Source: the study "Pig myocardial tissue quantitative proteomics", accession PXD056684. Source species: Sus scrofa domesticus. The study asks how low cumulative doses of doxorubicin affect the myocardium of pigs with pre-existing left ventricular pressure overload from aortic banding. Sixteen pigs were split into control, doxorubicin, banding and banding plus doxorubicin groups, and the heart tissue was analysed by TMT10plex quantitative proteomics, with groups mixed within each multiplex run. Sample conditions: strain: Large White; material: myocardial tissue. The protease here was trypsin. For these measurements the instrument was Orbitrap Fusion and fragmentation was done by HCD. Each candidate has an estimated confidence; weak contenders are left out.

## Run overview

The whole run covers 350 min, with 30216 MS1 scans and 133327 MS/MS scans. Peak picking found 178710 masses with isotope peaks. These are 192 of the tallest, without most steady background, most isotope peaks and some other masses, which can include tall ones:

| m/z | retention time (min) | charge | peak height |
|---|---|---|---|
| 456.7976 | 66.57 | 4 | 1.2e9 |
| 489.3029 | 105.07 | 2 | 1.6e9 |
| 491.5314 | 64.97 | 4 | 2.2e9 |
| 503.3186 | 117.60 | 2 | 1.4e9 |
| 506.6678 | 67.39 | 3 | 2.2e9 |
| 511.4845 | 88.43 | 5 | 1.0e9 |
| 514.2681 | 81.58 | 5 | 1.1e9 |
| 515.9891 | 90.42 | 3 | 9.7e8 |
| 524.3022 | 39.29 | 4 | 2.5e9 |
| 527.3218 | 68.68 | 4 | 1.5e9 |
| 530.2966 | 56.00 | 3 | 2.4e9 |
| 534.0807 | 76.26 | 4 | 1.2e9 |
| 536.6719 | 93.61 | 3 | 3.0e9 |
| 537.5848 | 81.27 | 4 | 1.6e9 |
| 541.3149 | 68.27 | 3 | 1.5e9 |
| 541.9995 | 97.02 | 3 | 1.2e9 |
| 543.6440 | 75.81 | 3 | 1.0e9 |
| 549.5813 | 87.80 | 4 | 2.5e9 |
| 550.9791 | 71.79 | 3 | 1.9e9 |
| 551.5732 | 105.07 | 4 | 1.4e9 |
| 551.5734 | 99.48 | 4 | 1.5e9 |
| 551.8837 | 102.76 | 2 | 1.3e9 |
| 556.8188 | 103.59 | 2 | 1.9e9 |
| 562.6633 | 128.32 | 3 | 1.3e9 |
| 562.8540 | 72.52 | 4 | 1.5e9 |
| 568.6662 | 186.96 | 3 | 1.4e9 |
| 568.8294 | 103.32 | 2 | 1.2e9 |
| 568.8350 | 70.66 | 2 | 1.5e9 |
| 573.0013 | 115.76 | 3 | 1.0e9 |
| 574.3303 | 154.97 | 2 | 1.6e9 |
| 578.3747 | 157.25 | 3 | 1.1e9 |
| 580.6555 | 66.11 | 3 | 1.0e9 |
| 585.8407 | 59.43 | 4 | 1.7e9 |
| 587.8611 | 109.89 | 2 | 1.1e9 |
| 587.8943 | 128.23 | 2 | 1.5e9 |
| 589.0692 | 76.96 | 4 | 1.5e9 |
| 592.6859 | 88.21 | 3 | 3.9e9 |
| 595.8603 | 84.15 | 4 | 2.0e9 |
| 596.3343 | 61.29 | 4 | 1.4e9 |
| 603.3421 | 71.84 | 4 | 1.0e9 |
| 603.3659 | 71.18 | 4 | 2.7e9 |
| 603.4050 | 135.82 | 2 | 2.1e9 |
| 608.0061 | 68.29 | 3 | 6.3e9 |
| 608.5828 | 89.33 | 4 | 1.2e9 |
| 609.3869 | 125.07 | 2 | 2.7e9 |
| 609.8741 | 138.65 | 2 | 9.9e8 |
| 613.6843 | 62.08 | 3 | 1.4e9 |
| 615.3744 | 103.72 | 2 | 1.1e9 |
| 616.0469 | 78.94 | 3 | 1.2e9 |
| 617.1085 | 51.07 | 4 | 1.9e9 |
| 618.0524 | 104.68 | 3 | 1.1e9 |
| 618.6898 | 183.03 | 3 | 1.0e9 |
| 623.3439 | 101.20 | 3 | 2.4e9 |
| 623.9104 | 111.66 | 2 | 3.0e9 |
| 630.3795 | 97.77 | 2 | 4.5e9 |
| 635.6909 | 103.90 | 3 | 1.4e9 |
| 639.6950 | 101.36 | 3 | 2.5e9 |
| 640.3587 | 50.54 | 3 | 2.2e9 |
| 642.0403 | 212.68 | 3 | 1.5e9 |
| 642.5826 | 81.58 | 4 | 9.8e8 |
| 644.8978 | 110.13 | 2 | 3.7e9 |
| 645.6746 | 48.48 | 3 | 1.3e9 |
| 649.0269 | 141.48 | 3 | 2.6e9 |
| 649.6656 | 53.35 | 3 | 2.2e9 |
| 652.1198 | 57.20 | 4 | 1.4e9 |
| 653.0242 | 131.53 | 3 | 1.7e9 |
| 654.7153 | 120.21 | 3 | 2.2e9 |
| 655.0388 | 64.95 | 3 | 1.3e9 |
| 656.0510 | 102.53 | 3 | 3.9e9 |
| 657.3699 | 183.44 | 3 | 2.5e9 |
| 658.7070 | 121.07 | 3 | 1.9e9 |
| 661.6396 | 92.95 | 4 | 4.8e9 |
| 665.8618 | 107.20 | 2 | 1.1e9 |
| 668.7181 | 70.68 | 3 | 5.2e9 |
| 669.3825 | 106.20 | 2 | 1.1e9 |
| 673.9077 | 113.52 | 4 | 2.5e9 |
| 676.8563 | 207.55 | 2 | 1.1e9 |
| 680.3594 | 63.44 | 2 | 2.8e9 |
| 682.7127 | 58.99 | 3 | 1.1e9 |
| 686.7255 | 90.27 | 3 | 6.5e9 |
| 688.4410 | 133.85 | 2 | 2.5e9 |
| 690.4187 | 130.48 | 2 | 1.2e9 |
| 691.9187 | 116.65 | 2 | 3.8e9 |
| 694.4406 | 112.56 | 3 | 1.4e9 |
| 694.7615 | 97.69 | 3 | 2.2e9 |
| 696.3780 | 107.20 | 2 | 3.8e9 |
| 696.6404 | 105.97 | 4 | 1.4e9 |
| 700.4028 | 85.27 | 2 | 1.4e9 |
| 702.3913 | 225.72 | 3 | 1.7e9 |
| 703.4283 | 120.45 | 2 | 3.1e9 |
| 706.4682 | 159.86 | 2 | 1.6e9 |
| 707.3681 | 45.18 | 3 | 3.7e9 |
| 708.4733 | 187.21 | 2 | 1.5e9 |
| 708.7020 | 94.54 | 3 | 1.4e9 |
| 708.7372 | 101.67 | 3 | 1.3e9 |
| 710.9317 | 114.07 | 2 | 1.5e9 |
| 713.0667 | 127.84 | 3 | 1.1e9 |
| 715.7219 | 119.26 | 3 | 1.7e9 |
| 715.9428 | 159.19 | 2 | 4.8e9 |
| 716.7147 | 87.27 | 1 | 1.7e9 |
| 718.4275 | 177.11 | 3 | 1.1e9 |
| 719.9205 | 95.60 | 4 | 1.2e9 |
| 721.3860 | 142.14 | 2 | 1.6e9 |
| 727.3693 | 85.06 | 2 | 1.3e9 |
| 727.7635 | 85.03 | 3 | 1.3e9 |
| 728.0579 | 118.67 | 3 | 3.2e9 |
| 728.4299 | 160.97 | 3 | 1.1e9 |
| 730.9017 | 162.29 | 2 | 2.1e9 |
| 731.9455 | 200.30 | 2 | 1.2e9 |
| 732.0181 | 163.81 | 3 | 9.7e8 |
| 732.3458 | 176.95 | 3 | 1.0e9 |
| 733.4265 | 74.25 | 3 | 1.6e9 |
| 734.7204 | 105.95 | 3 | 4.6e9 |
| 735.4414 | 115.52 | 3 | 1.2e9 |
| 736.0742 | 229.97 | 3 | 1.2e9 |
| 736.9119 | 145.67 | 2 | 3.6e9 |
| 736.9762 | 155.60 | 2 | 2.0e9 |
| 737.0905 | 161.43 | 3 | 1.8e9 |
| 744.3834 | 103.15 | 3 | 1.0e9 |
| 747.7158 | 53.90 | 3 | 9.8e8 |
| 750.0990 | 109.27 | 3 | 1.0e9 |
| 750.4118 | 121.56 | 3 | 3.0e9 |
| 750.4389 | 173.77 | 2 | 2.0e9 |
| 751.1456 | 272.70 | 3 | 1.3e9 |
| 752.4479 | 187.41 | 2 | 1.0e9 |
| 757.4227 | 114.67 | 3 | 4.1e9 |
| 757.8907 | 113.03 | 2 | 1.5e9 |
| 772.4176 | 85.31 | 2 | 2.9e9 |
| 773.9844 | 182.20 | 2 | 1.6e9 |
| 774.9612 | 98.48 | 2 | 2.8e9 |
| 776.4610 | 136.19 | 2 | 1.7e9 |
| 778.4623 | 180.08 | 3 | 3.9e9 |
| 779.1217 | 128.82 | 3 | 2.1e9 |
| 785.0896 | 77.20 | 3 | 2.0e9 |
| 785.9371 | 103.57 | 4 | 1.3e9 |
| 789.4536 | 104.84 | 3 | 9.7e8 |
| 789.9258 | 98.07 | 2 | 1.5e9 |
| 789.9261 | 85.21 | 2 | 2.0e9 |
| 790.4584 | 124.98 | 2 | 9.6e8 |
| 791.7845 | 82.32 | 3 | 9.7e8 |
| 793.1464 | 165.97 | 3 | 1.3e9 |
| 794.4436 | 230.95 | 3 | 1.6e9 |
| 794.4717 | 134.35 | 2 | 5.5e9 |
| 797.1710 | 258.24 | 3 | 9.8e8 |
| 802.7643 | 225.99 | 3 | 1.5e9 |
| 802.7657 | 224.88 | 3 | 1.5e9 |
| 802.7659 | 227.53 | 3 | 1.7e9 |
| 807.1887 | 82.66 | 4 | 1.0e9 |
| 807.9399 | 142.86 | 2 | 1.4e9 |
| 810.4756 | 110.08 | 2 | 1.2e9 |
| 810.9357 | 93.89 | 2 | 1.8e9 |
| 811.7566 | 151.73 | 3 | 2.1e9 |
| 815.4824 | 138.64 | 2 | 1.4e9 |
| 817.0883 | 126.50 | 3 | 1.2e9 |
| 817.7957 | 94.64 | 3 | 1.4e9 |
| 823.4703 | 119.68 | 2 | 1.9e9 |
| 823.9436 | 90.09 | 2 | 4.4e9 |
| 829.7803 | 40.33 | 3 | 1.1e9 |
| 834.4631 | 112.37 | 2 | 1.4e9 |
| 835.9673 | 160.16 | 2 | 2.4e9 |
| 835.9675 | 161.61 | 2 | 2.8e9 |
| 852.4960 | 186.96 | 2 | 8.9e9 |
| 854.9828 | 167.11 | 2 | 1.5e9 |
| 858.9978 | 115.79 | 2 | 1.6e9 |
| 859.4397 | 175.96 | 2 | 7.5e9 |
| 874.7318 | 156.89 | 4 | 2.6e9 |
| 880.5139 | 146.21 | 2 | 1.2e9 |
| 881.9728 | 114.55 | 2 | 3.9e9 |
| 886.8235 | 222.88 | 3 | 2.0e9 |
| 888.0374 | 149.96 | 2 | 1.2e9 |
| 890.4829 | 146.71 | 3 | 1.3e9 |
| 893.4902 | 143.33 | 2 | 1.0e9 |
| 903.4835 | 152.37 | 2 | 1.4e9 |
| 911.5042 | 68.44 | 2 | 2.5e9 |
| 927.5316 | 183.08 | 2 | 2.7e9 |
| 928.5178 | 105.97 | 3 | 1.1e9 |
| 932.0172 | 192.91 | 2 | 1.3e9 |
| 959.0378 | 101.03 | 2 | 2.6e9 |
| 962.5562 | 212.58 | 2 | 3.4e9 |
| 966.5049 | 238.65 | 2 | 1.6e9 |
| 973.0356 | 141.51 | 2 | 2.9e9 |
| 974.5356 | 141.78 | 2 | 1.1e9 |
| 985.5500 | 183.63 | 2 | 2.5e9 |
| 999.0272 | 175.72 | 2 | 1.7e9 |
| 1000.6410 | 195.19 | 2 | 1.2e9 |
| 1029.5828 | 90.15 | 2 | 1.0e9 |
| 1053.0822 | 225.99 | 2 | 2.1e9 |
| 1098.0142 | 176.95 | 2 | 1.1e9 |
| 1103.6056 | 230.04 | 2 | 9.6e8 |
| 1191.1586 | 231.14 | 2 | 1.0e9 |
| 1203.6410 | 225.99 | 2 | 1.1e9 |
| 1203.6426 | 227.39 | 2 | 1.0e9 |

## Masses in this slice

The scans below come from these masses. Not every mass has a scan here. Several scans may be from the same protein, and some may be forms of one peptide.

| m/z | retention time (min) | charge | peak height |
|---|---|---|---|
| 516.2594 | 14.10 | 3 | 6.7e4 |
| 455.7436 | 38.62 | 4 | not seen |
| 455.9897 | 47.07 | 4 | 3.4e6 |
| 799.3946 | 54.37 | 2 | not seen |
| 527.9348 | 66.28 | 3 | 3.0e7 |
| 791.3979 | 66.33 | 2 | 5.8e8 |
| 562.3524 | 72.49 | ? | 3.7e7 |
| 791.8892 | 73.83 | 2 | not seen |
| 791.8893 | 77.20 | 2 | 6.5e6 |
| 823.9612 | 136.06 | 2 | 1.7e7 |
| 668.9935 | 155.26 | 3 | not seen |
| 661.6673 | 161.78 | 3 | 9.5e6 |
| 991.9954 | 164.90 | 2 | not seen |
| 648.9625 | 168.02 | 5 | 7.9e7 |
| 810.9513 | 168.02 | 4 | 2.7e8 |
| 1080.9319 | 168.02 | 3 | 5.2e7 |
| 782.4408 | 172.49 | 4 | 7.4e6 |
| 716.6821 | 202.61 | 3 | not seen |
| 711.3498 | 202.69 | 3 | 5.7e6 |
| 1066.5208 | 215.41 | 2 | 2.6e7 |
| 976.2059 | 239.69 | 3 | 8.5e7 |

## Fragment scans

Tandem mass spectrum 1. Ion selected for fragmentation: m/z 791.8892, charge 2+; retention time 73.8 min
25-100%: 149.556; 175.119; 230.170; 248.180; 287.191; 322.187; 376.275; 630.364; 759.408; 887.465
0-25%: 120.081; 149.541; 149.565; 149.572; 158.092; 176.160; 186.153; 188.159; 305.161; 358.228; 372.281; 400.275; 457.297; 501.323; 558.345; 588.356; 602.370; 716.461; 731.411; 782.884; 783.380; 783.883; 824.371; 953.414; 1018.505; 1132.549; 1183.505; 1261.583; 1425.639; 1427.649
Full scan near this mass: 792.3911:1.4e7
Labelled peaks: whole tag 230.17, y1 175.12, y2 322.19, b6 887.47, b5 759.41, b1 287.19, b4 630.36, b2 400.28, a2 372.28, y2-NH3 305.16, imm(F) 120.08, y1-NH3 158.09, y9 1183.51, b3 501.32, p-NH3++ iso1 783.88, b8 1132.55, a5 731.41, p-NH3++ 783.38, y6 824.37, b9 1261.58, b7 1018.51, p-H2O++ 782.88, y7 953.41, a4 602.37
Proposed sequence: [+229.1629]-GITQ[+0.9840]EQMNEFR
Assignment confidence: 0.99
Source protein: F-actin cross-linking protein (ACTN2, F1RHL9)

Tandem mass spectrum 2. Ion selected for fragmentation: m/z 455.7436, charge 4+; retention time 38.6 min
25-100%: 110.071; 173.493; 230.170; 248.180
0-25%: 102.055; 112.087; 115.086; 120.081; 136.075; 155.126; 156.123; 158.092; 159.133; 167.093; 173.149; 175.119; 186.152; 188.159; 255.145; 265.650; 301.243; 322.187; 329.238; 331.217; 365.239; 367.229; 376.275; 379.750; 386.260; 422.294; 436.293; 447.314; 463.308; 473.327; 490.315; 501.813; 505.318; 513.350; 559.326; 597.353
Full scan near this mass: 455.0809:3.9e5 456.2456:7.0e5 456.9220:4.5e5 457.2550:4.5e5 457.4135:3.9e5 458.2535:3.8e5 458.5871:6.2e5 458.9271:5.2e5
Labelled peaks: imm(H) 110.07, whole tag 230.17, y1 175.12, y2 322.19, imm(F) 120.08, b6++ 559.33, y1-NH3 158.09, imm(E) 102.06, b3++ 379.75, b5++ 501.81, imm(R-NH3) 112.09, b4++ 436.29
Proposed sequence: [+229.1629]-K[+229.1629]NGLMDHEDFR
Assignment confidence: 0.99
Source protein: F-actin cross-linking protein (ACTN2, F1RHL9)

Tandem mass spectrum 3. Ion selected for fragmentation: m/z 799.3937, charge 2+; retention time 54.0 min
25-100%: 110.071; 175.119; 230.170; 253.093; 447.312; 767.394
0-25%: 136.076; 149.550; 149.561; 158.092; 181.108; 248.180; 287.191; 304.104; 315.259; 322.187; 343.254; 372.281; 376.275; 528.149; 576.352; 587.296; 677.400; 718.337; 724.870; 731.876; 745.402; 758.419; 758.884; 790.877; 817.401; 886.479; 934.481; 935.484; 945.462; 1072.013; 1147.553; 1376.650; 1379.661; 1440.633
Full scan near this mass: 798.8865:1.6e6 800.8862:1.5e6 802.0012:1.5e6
Against scan 1, this peptide measures about 15.01 Da heavier. Shared peaks include that scan's b1, y1 and y2. Shifted by that mass: that scan's b8 to 1147.55.
Labelled peaks: p-CH4SO++ 767.39, whole tag 230.17, y1 175.12, y2 322.19, b8 1147.55, a2 372.28, b6 886.48, b1 287.19, p-NH3++ 790.88, b5 758.42, y1-NH3 158.09
Proposed sequence: [+229.1629]-GITQEQM[+15.9949]NEFR
Assignment confidence: 0.90
Source protein: F-actin cross-linking protein (ACTN2, F1RHL9)

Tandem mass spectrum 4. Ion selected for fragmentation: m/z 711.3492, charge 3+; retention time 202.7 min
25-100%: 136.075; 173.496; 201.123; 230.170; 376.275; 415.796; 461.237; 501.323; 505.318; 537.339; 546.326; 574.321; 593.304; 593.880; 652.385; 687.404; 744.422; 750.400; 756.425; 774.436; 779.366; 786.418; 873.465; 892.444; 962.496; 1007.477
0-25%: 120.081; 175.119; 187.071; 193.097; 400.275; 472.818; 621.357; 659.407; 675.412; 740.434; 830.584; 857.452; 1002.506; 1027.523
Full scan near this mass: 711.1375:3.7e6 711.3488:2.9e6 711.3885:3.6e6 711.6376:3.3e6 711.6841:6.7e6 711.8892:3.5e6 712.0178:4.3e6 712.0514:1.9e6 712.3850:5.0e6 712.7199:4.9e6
Labelled peaks: y7 779.37, imm(Y) 136.08, whole tag 230.17, b4 687.40, b3 574.32, b5 774.44, b2 461.24, y8 892.44, b5-H2O 756.43, y9 1007.48, b7 962.50, y5 593.30, a3 546.33, internal IS 201.12, y1 175.12, imm(F) 120.08, a4 659.41, internal GE 187.07
Proposed sequence: [+229.1629]-AC[+57.0215]LISMGYDLGEAEFAR
Assignment confidence: 0.99
Source protein: F-actin cross-linking protein (ACTN2, F1RHL9)
Likely co-fragmented peptide: [+229.1629]-GITWGEETLM[+15.9949]EYLENPK[+229.1629]K[+229.1629] [z=4] - y1 376.28, b2 400.28, b3 501.32, b5 744.42, y3 830.58, b6 873.47, b7 1002.51

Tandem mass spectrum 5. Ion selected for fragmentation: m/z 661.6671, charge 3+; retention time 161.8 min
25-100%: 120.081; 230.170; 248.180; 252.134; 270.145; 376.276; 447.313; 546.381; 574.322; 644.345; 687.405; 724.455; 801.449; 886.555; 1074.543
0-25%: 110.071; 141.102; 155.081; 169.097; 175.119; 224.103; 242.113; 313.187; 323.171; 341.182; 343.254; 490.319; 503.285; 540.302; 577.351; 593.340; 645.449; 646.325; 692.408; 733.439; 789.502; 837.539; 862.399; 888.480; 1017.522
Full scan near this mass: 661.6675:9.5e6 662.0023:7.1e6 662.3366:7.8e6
Labelled peaks: whole tag 230.17, imm(F) 120.08, y1 175.12, b6 862.40, b4 646.33, y5 593.34, y6 692.41
Proposed sequence: [+229.1629]-ETADTDTAEQVIASFR
Assignment confidence: 0.90
Source protein: F-actin cross-linking protein (ACTN2, F1RHL9)
Likely co-fragmented peptide: [+229.1629]-VLPNAIVQSVGVSGGK[+229.1629] [z=3] - y1 376.28, y3 490.32, y4 577.35, b5 724.46, y6 733.44, b6 837.54

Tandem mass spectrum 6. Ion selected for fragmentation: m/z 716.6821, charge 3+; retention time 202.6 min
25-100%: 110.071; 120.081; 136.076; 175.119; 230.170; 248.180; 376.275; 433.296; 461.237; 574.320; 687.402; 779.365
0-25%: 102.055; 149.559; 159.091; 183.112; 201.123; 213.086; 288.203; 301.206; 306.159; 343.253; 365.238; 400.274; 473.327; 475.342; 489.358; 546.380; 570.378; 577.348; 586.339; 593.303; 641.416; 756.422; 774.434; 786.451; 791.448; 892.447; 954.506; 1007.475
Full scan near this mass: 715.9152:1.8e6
Against scan 4, the neutral mass is about 16.00 Da heavier. The peaks in common include scan 4's b3, b4, b5, y1, y5, y7, y8 and y9.
Labelled peaks: whole tag 230.17, imm(Y) 136.08, b3 574.32, imm(F) 120.08, b4 687.40, y7 779.37, y1 175.12, b2 461.24, y8 892.45, y9 1007.48, y5 593.30, imm(E) 102.06, b5-H2O 756.42, b5 774.43, b1 301.21
Proposed sequence: [+229.1629]-AC[+57.0215]LISM[+15.9949]GYDLGEAEFAR
Assignment confidence: 0.99
Source protein: F-actin cross-linking protein (ACTN2, F1RHL9)

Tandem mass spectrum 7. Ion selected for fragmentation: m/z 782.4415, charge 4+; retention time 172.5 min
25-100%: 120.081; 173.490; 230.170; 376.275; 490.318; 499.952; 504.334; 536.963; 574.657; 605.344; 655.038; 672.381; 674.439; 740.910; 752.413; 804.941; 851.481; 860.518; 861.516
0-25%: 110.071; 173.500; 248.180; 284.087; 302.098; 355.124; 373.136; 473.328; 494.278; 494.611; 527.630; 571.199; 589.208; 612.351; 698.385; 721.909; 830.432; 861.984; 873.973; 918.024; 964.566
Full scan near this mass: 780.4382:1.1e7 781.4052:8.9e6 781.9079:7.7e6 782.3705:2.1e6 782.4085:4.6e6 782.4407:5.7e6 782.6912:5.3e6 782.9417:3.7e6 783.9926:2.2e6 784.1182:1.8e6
Labelled peaks: b10+++ 536.96, y1 376.28, y4 752.41, whole tag 230.17, b10++ 804.94, b8++ 672.38, y2 490.32, b11+++ 574.66, b9++ 740.91, imm(F) 120.08, b13+++ 655.04, y3 605.34, y5 851.48, internal EGD-H2O 284.09, b9+++ iso1 494.61, b9+++ 494.28, imm(H) 110.07, b12++ 918.02, b12+++ 612.35, internal EGD 302.10, y6 964.57
Proposed sequence: [+229.1629]-NIDK[+229.1629]LEGDHQLIQEALVFDNK[+229.1629]
Assignment confidence: 0.99
Source protein: F-actin cross-linking protein (ACTN2, F1RHL9)

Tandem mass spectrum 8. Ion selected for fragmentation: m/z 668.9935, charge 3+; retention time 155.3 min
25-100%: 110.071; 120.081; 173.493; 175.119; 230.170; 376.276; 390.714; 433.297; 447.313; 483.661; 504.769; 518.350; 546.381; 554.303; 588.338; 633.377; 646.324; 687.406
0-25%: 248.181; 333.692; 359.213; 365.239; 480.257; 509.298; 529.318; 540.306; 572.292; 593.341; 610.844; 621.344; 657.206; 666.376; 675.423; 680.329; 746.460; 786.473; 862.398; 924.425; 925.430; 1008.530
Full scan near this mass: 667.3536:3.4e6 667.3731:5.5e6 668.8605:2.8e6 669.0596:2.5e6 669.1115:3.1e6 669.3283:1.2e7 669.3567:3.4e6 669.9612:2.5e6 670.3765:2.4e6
Labelled peaks: whole tag 230.17, imm(F) 120.08, y1 175.12, b4 646.32, y10++ 572.29, b6 862.40, y5 593.34, y12++ 680.33, b1 359.21, y4 480.26
Proposed sequence: [+229.1629]-ETADTDTAEQVIASFR with a sodium ion in place of a proton (+21.982 Da) (unlocalised)
Assignment confidence: 0.40
Source protein: F-actin cross-linking protein (ACTN2, F1RHL9), if the peptide is right

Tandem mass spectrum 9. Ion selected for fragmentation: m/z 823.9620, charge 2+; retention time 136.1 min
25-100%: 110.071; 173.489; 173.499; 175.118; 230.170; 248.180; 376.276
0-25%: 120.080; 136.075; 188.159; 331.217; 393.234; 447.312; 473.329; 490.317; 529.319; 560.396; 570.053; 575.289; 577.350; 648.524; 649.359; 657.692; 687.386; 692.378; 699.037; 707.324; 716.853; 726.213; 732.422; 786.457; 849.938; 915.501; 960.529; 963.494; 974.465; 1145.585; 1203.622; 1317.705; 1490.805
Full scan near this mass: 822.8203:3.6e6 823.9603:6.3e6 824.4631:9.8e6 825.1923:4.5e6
Labelled peaks: whole tag 230.17, y1 175.12, b4 687.39, b1 331.22, b8 1145.59, b6 915.50, y10 1203.62, y8 960.53, b5 786.46, y6 732.42
Proposed sequence: [+229.1629]-TINEVETQ[+0.9840]ILTR
Assignment confidence: 0.98
Source protein: F-actin cross-linking protein (ACTN2, F1RHL9)

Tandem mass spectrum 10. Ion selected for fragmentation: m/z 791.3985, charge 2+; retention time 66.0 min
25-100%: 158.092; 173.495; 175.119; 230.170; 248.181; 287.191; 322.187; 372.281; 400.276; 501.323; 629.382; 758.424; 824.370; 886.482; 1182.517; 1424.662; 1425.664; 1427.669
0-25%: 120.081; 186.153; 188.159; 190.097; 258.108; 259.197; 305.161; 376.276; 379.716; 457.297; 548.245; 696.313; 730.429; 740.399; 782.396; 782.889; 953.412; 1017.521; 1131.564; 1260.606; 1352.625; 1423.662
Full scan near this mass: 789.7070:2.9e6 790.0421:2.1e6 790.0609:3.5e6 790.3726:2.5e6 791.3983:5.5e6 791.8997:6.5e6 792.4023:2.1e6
Relative to scan 1, the neutral mass is about 0.98 Da lighter. The peaks in common include scan 1's b1, b2, b3, y1, y2, y6 and y7. Shifted by that mass: that scan's b4 to 629.38, b5 to 758.42, b6 to 886.48, b7 to 1017.52, b8 to 1131.56.
Labelled peaks: whole tag 230.17, y2 322.19, y1 175.12, b1 287.19, b6 886.48, b5 758.42, a2 372.28, b2 400.28, b4 629.38, b3 501.32, y6 824.37, y9 1182.52, y1-NH3 158.09, a5 730.43, imm(F) 120.08, y2-NH3 305.16, p-NH3++ 782.89, b9 1260.61, b8 1131.56, b7 1017.52, a1 259.20, y7 953.41, y5 696.31, y4-NH3 548.25, p-H2O++ 782.40, internal QE 258.11
Proposed sequence: [+229.1629]-GITQEQMNEFR
Assignment confidence: 0.99
Source protein: F-actin cross-linking protein (ACTN2, F1RHL9)

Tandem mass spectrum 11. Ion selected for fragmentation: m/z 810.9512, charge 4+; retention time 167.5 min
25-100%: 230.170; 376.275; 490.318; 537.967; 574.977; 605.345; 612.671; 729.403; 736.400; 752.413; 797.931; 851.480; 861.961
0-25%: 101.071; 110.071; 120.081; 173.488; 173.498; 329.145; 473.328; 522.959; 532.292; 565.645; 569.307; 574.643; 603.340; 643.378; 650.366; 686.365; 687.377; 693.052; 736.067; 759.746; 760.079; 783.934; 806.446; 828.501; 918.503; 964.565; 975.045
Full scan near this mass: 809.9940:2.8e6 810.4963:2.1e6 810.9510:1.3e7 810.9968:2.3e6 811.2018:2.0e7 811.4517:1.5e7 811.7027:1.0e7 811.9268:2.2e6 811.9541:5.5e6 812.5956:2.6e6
Compared with scan 7, the neutral mass is about 114.04 Da heavier. Shared peaks include that scan's y1, y2, y3, y4, y5 and y6. Shifted by that mass, divided by the ion's charge: that scan's b8++ to 729.40 (b9++ here), b9++ to 797.93 (b10++ here), b9+++ to 532.29 (b10+++ here), b10++ to 861.96 (b11++ here), b10+++ to 574.98 (b11+++ here).
Labelled peaks: b11+++ 574.98, b9++ 729.40, y4 752.41, b12+++ 612.67, y2 490.32, whole tag 230.17, b10++ 797.93, y3 605.35, y5 851.48, b11++ 861.96, b15+++ iso1 736.40, y1 376.28, b12++ 918.50, b13+++ 650.37, b10+++ 532.29, b16+++ iso1 760.08, b15+++ 736.07, b14+++ 693.05, imm(H) 110.07, b13++ 975.05, y6 964.57, b4 686.37, internal QEA 329.15, imm(F) 120.08, b16+++ 759.75, b7++ 643.38, p-H2O++++ 806.45, imm(Q) 101.07
Proposed sequence: [+229.1629]-NNIDK[+229.1629]LEGDHQLIQEALVFDNK[+229.1629]
Assignment confidence: 0.99
Source protein: F-actin cross-linking protein (ACTN2, F1RHL9)

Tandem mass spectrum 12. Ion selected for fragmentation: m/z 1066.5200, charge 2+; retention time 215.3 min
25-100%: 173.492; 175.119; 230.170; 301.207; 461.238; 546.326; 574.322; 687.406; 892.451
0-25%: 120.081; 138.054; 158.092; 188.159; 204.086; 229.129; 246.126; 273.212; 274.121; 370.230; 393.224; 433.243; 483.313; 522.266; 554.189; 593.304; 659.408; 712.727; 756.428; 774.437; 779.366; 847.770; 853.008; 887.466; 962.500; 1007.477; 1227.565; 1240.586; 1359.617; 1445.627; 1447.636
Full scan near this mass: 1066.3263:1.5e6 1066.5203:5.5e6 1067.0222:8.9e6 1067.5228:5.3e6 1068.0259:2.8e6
The same neutral mass as scan 4, at another charge, but 13 min later. The peaks in common include that scan's b4, b5, b7, y1, y5, y7, y8 and y9.
Labelled peaks: b3 574.32, y8 892.45, b2 461.24, whole tag 230.17, b4 687.41, b1 301.21, a3 546.33, y1 175.12, a1 273.21, y5 593.30, b5 774.44, y3 393.22, a2 433.24, b9 1240.59, y11 1227.57, a4 659.41, y2-NH3 229.13, b7 962.50, b5-H2O 756.43, imm(F) 120.08, internal C[+57.0215]L-CO 246.13, internal C[+57.0215]L 274.12, b6-H2O 887.47, y13 1445.63, y9 1007.48, y1-NH3 158.09, y4 522.27, y7 779.37
Proposed sequence: [+229.1629]-AC[+57.0215]LISMGYDLGEAEFAR
Assignment confidence: 0.99
Source protein: F-actin cross-linking protein (ACTN2, F1RHL9)

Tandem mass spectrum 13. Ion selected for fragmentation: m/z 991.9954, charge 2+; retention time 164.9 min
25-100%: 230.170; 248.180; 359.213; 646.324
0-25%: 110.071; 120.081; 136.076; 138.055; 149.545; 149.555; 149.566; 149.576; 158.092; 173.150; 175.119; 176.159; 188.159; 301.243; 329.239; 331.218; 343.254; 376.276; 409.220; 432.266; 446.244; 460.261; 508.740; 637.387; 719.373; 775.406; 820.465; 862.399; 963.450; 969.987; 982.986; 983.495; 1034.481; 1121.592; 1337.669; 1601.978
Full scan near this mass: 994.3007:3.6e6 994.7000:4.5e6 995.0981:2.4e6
Same neutral mass as scan 5, at another charge, but 3 min later. Recurring here: that scan's b4, b6 and y1.
Labelled peaks: whole tag 230.17, b4 646.32, b1 359.21, y1 175.12, y10 1121.59, imm(F) 120.08, b6 862.40, a1 331.22, p-H2O++ iso1 983.50, b2 460.26, y12 1337.67, y7 820.47, y1-NH3 158.09, y3 409.22, a2 432.27, p-H2O++ 982.99, b7 963.45, b8 1034.48
Proposed sequence: [+229.1629]-ETADTDTAEQVIASFR
Assignment confidence: 0.99
Source protein: F-actin cross-linking protein (ACTN2, F1RHL9)

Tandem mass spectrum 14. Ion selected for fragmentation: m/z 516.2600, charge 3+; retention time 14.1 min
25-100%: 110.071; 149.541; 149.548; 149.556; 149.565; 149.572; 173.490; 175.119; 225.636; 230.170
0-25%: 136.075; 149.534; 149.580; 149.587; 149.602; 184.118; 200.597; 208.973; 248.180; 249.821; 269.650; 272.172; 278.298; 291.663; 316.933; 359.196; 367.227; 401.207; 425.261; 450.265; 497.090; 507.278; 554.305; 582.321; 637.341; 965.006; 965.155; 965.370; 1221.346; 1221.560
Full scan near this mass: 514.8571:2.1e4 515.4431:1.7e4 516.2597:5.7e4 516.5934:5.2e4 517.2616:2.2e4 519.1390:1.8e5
Labelled peaks: y1 175.12, imm(H) 110.07, whole tag 230.17, b2-H2O++ 225.64, imm(Y) 136.08, b1 367.23, b3++ 291.66, y3 425.26, y5-CH4SO 637.34, b3 582.32, y4 554.31, b2-H2O 450.27, b1++ 184.12
Proposed sequence: [+229.1629]-HTNYTM[+15.9949]EHIR
Assignment confidence: 0.45
Source protein: F-actin cross-linking protein (ACTN2, F1RHL9), if the peptide is right

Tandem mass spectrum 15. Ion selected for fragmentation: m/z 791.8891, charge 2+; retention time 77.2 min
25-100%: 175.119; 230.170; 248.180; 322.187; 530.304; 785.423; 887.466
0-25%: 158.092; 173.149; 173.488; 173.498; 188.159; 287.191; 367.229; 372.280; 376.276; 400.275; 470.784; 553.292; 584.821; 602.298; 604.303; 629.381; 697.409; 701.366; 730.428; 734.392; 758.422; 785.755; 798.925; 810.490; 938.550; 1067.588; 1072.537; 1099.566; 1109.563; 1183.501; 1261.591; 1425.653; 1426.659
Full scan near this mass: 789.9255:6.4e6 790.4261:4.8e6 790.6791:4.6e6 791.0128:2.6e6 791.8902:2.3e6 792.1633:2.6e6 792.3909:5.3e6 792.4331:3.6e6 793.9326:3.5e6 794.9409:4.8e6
Same precursor as scan 1, but 3 min later. A modification may sit on another residue here, which would move the fragments between the two sites. The peaks in common include that scan's b1, b2, b6, b9, y1, y2 and y9.
Labelled peaks: whole tag 230.17, y1 175.12, y2 322.19, b6 887.47, b5 758.42, b1 287.19, a2 372.28, b2 400.28, y1-NH3 158.09, b4 629.38, b9 1261.59, y9 1183.50, a5 730.43
Proposed sequence: [+229.1629]-GITQEQ[+0.9840]MNEFR
Assignment confidence: 0.95
Source protein: F-actin cross-linking protein (ACTN2, F1RHL9)

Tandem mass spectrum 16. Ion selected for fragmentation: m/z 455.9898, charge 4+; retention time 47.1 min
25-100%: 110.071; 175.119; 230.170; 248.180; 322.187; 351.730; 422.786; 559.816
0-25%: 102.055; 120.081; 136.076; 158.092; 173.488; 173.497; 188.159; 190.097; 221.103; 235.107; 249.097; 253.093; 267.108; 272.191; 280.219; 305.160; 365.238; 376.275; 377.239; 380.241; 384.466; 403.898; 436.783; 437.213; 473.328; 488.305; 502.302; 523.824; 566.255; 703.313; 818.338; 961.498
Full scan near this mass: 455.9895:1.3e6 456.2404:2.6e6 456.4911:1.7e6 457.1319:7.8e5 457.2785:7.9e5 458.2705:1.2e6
Relative to scan 2, the neutral mass is about 0.98 Da heavier. Shared peaks include scan 2's y1 and y2. Shifted by that mass, divided by the ion's charge: that scan's b3++ to 380.24, b4++ to 436.78, b5++ to 502.30, b6++ to 559.82.
Labelled peaks: imm(H) 110.07, y2 322.19, whole tag 230.17, b6++ 559.82, y1 175.12, b2++ 351.73, b3++ 380.24, imm(F) 120.08, b4++ 436.78, y4 566.26, y2-NH3 305.16, y1-NH3 158.09, y3 437.21, y5 703.31, b5++ 502.30, y5+++ 235.11, imm(E) 102.06, internal HE 267.11, y6 818.34, internal DH 253.09, internal HE-H2O 249.10
Proposed sequence: [+229.1629]-K[+229.1629]N[+0.9840]GLMDHEDFR
Assignment confidence: 0.99
Source protein: F-actin cross-linking protein (ACTN2, F1RHL9)

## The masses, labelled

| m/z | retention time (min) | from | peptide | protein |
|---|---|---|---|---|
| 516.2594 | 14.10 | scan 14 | [+229.1629]-HTNYTM[+15.9949]EHIR (only a guess) | ACTN2, if the peptide is right |
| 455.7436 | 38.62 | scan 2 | [+229.1629]-K[+229.1629]NGLMDHEDFR | ACTN2 |
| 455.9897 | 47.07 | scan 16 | [+229.1629]-K[+229.1629]N[+0.9840]GLMDHEDFR | ACTN2 |
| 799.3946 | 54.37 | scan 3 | [+229.1629]-GITQEQM[+15.9949]NEFR | ACTN2 |
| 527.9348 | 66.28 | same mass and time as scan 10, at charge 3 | [+229.1629]-GITQEQMNEFR | ACTN2 |
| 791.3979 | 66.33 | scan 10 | [+229.1629]-GITQEQMNEFR | ACTN2 |
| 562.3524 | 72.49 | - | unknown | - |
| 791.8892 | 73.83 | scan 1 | [+229.1629]-GITQ[+0.9840]EQMNEFR | ACTN2 |
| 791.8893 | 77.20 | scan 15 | [+229.1629]-GITQEQ[+0.9840]MNEFR | ACTN2 |
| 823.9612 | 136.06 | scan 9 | [+229.1629]-TINEVETQ[+0.9840]ILTR | ACTN2 |
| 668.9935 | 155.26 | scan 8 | [+229.1629]-ETADTDTAEQVIASFR with a sodium ion in place of a proton (+21.982 Da) (unlocalised) (only a guess) | ACTN2, if the peptide is right |
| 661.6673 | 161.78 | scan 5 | [+229.1629]-ETADTDTAEQVIASFR | ACTN2 |
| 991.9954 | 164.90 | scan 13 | [+229.1629]-ETADTDTAEQVIASFR | ACTN2 |
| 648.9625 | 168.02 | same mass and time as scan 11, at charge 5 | [+229.1629]-NNIDK[+229.1629]LEGDHQLIQEALVFDNK[+229.1629] | ACTN2 |
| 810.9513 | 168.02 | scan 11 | [+229.1629]-NNIDK[+229.1629]LEGDHQLIQEALVFDNK[+229.1629] | ACTN2 |
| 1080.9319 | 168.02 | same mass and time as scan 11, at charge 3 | [+229.1629]-NNIDK[+229.1629]LEGDHQLIQEALVFDNK[+229.1629] | ACTN2 |
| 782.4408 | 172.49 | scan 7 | [+229.1629]-NIDK[+229.1629]LEGDHQLIQEALVFDNK[+229.1629] | ACTN2 |
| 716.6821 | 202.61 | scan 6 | [+229.1629]-AC[+57.0215]LISM[+15.9949]GYDLGEAEFAR | ACTN2 |
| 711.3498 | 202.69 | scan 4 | [+229.1629]-AC[+57.0215]LISMGYDLGEAEFAR | ACTN2 |
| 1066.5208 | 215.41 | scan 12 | [+229.1629]-AC[+57.0215]LISMGYDLGEAEFAR | ACTN2 |
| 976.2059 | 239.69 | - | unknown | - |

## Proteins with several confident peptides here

- Scans 1, 2, 3, 4, 5, 6, 7, 9, 10, 11, 12, 13, 15 and 16: 7 peptides of F-actin cross-linking protein (ACTN2, F1RHL9). These scans cover residues 690-711, 734-745, 749-759, 769-796 and 821-836 of its 894 residues. Scans 8 and 14 may belong here too.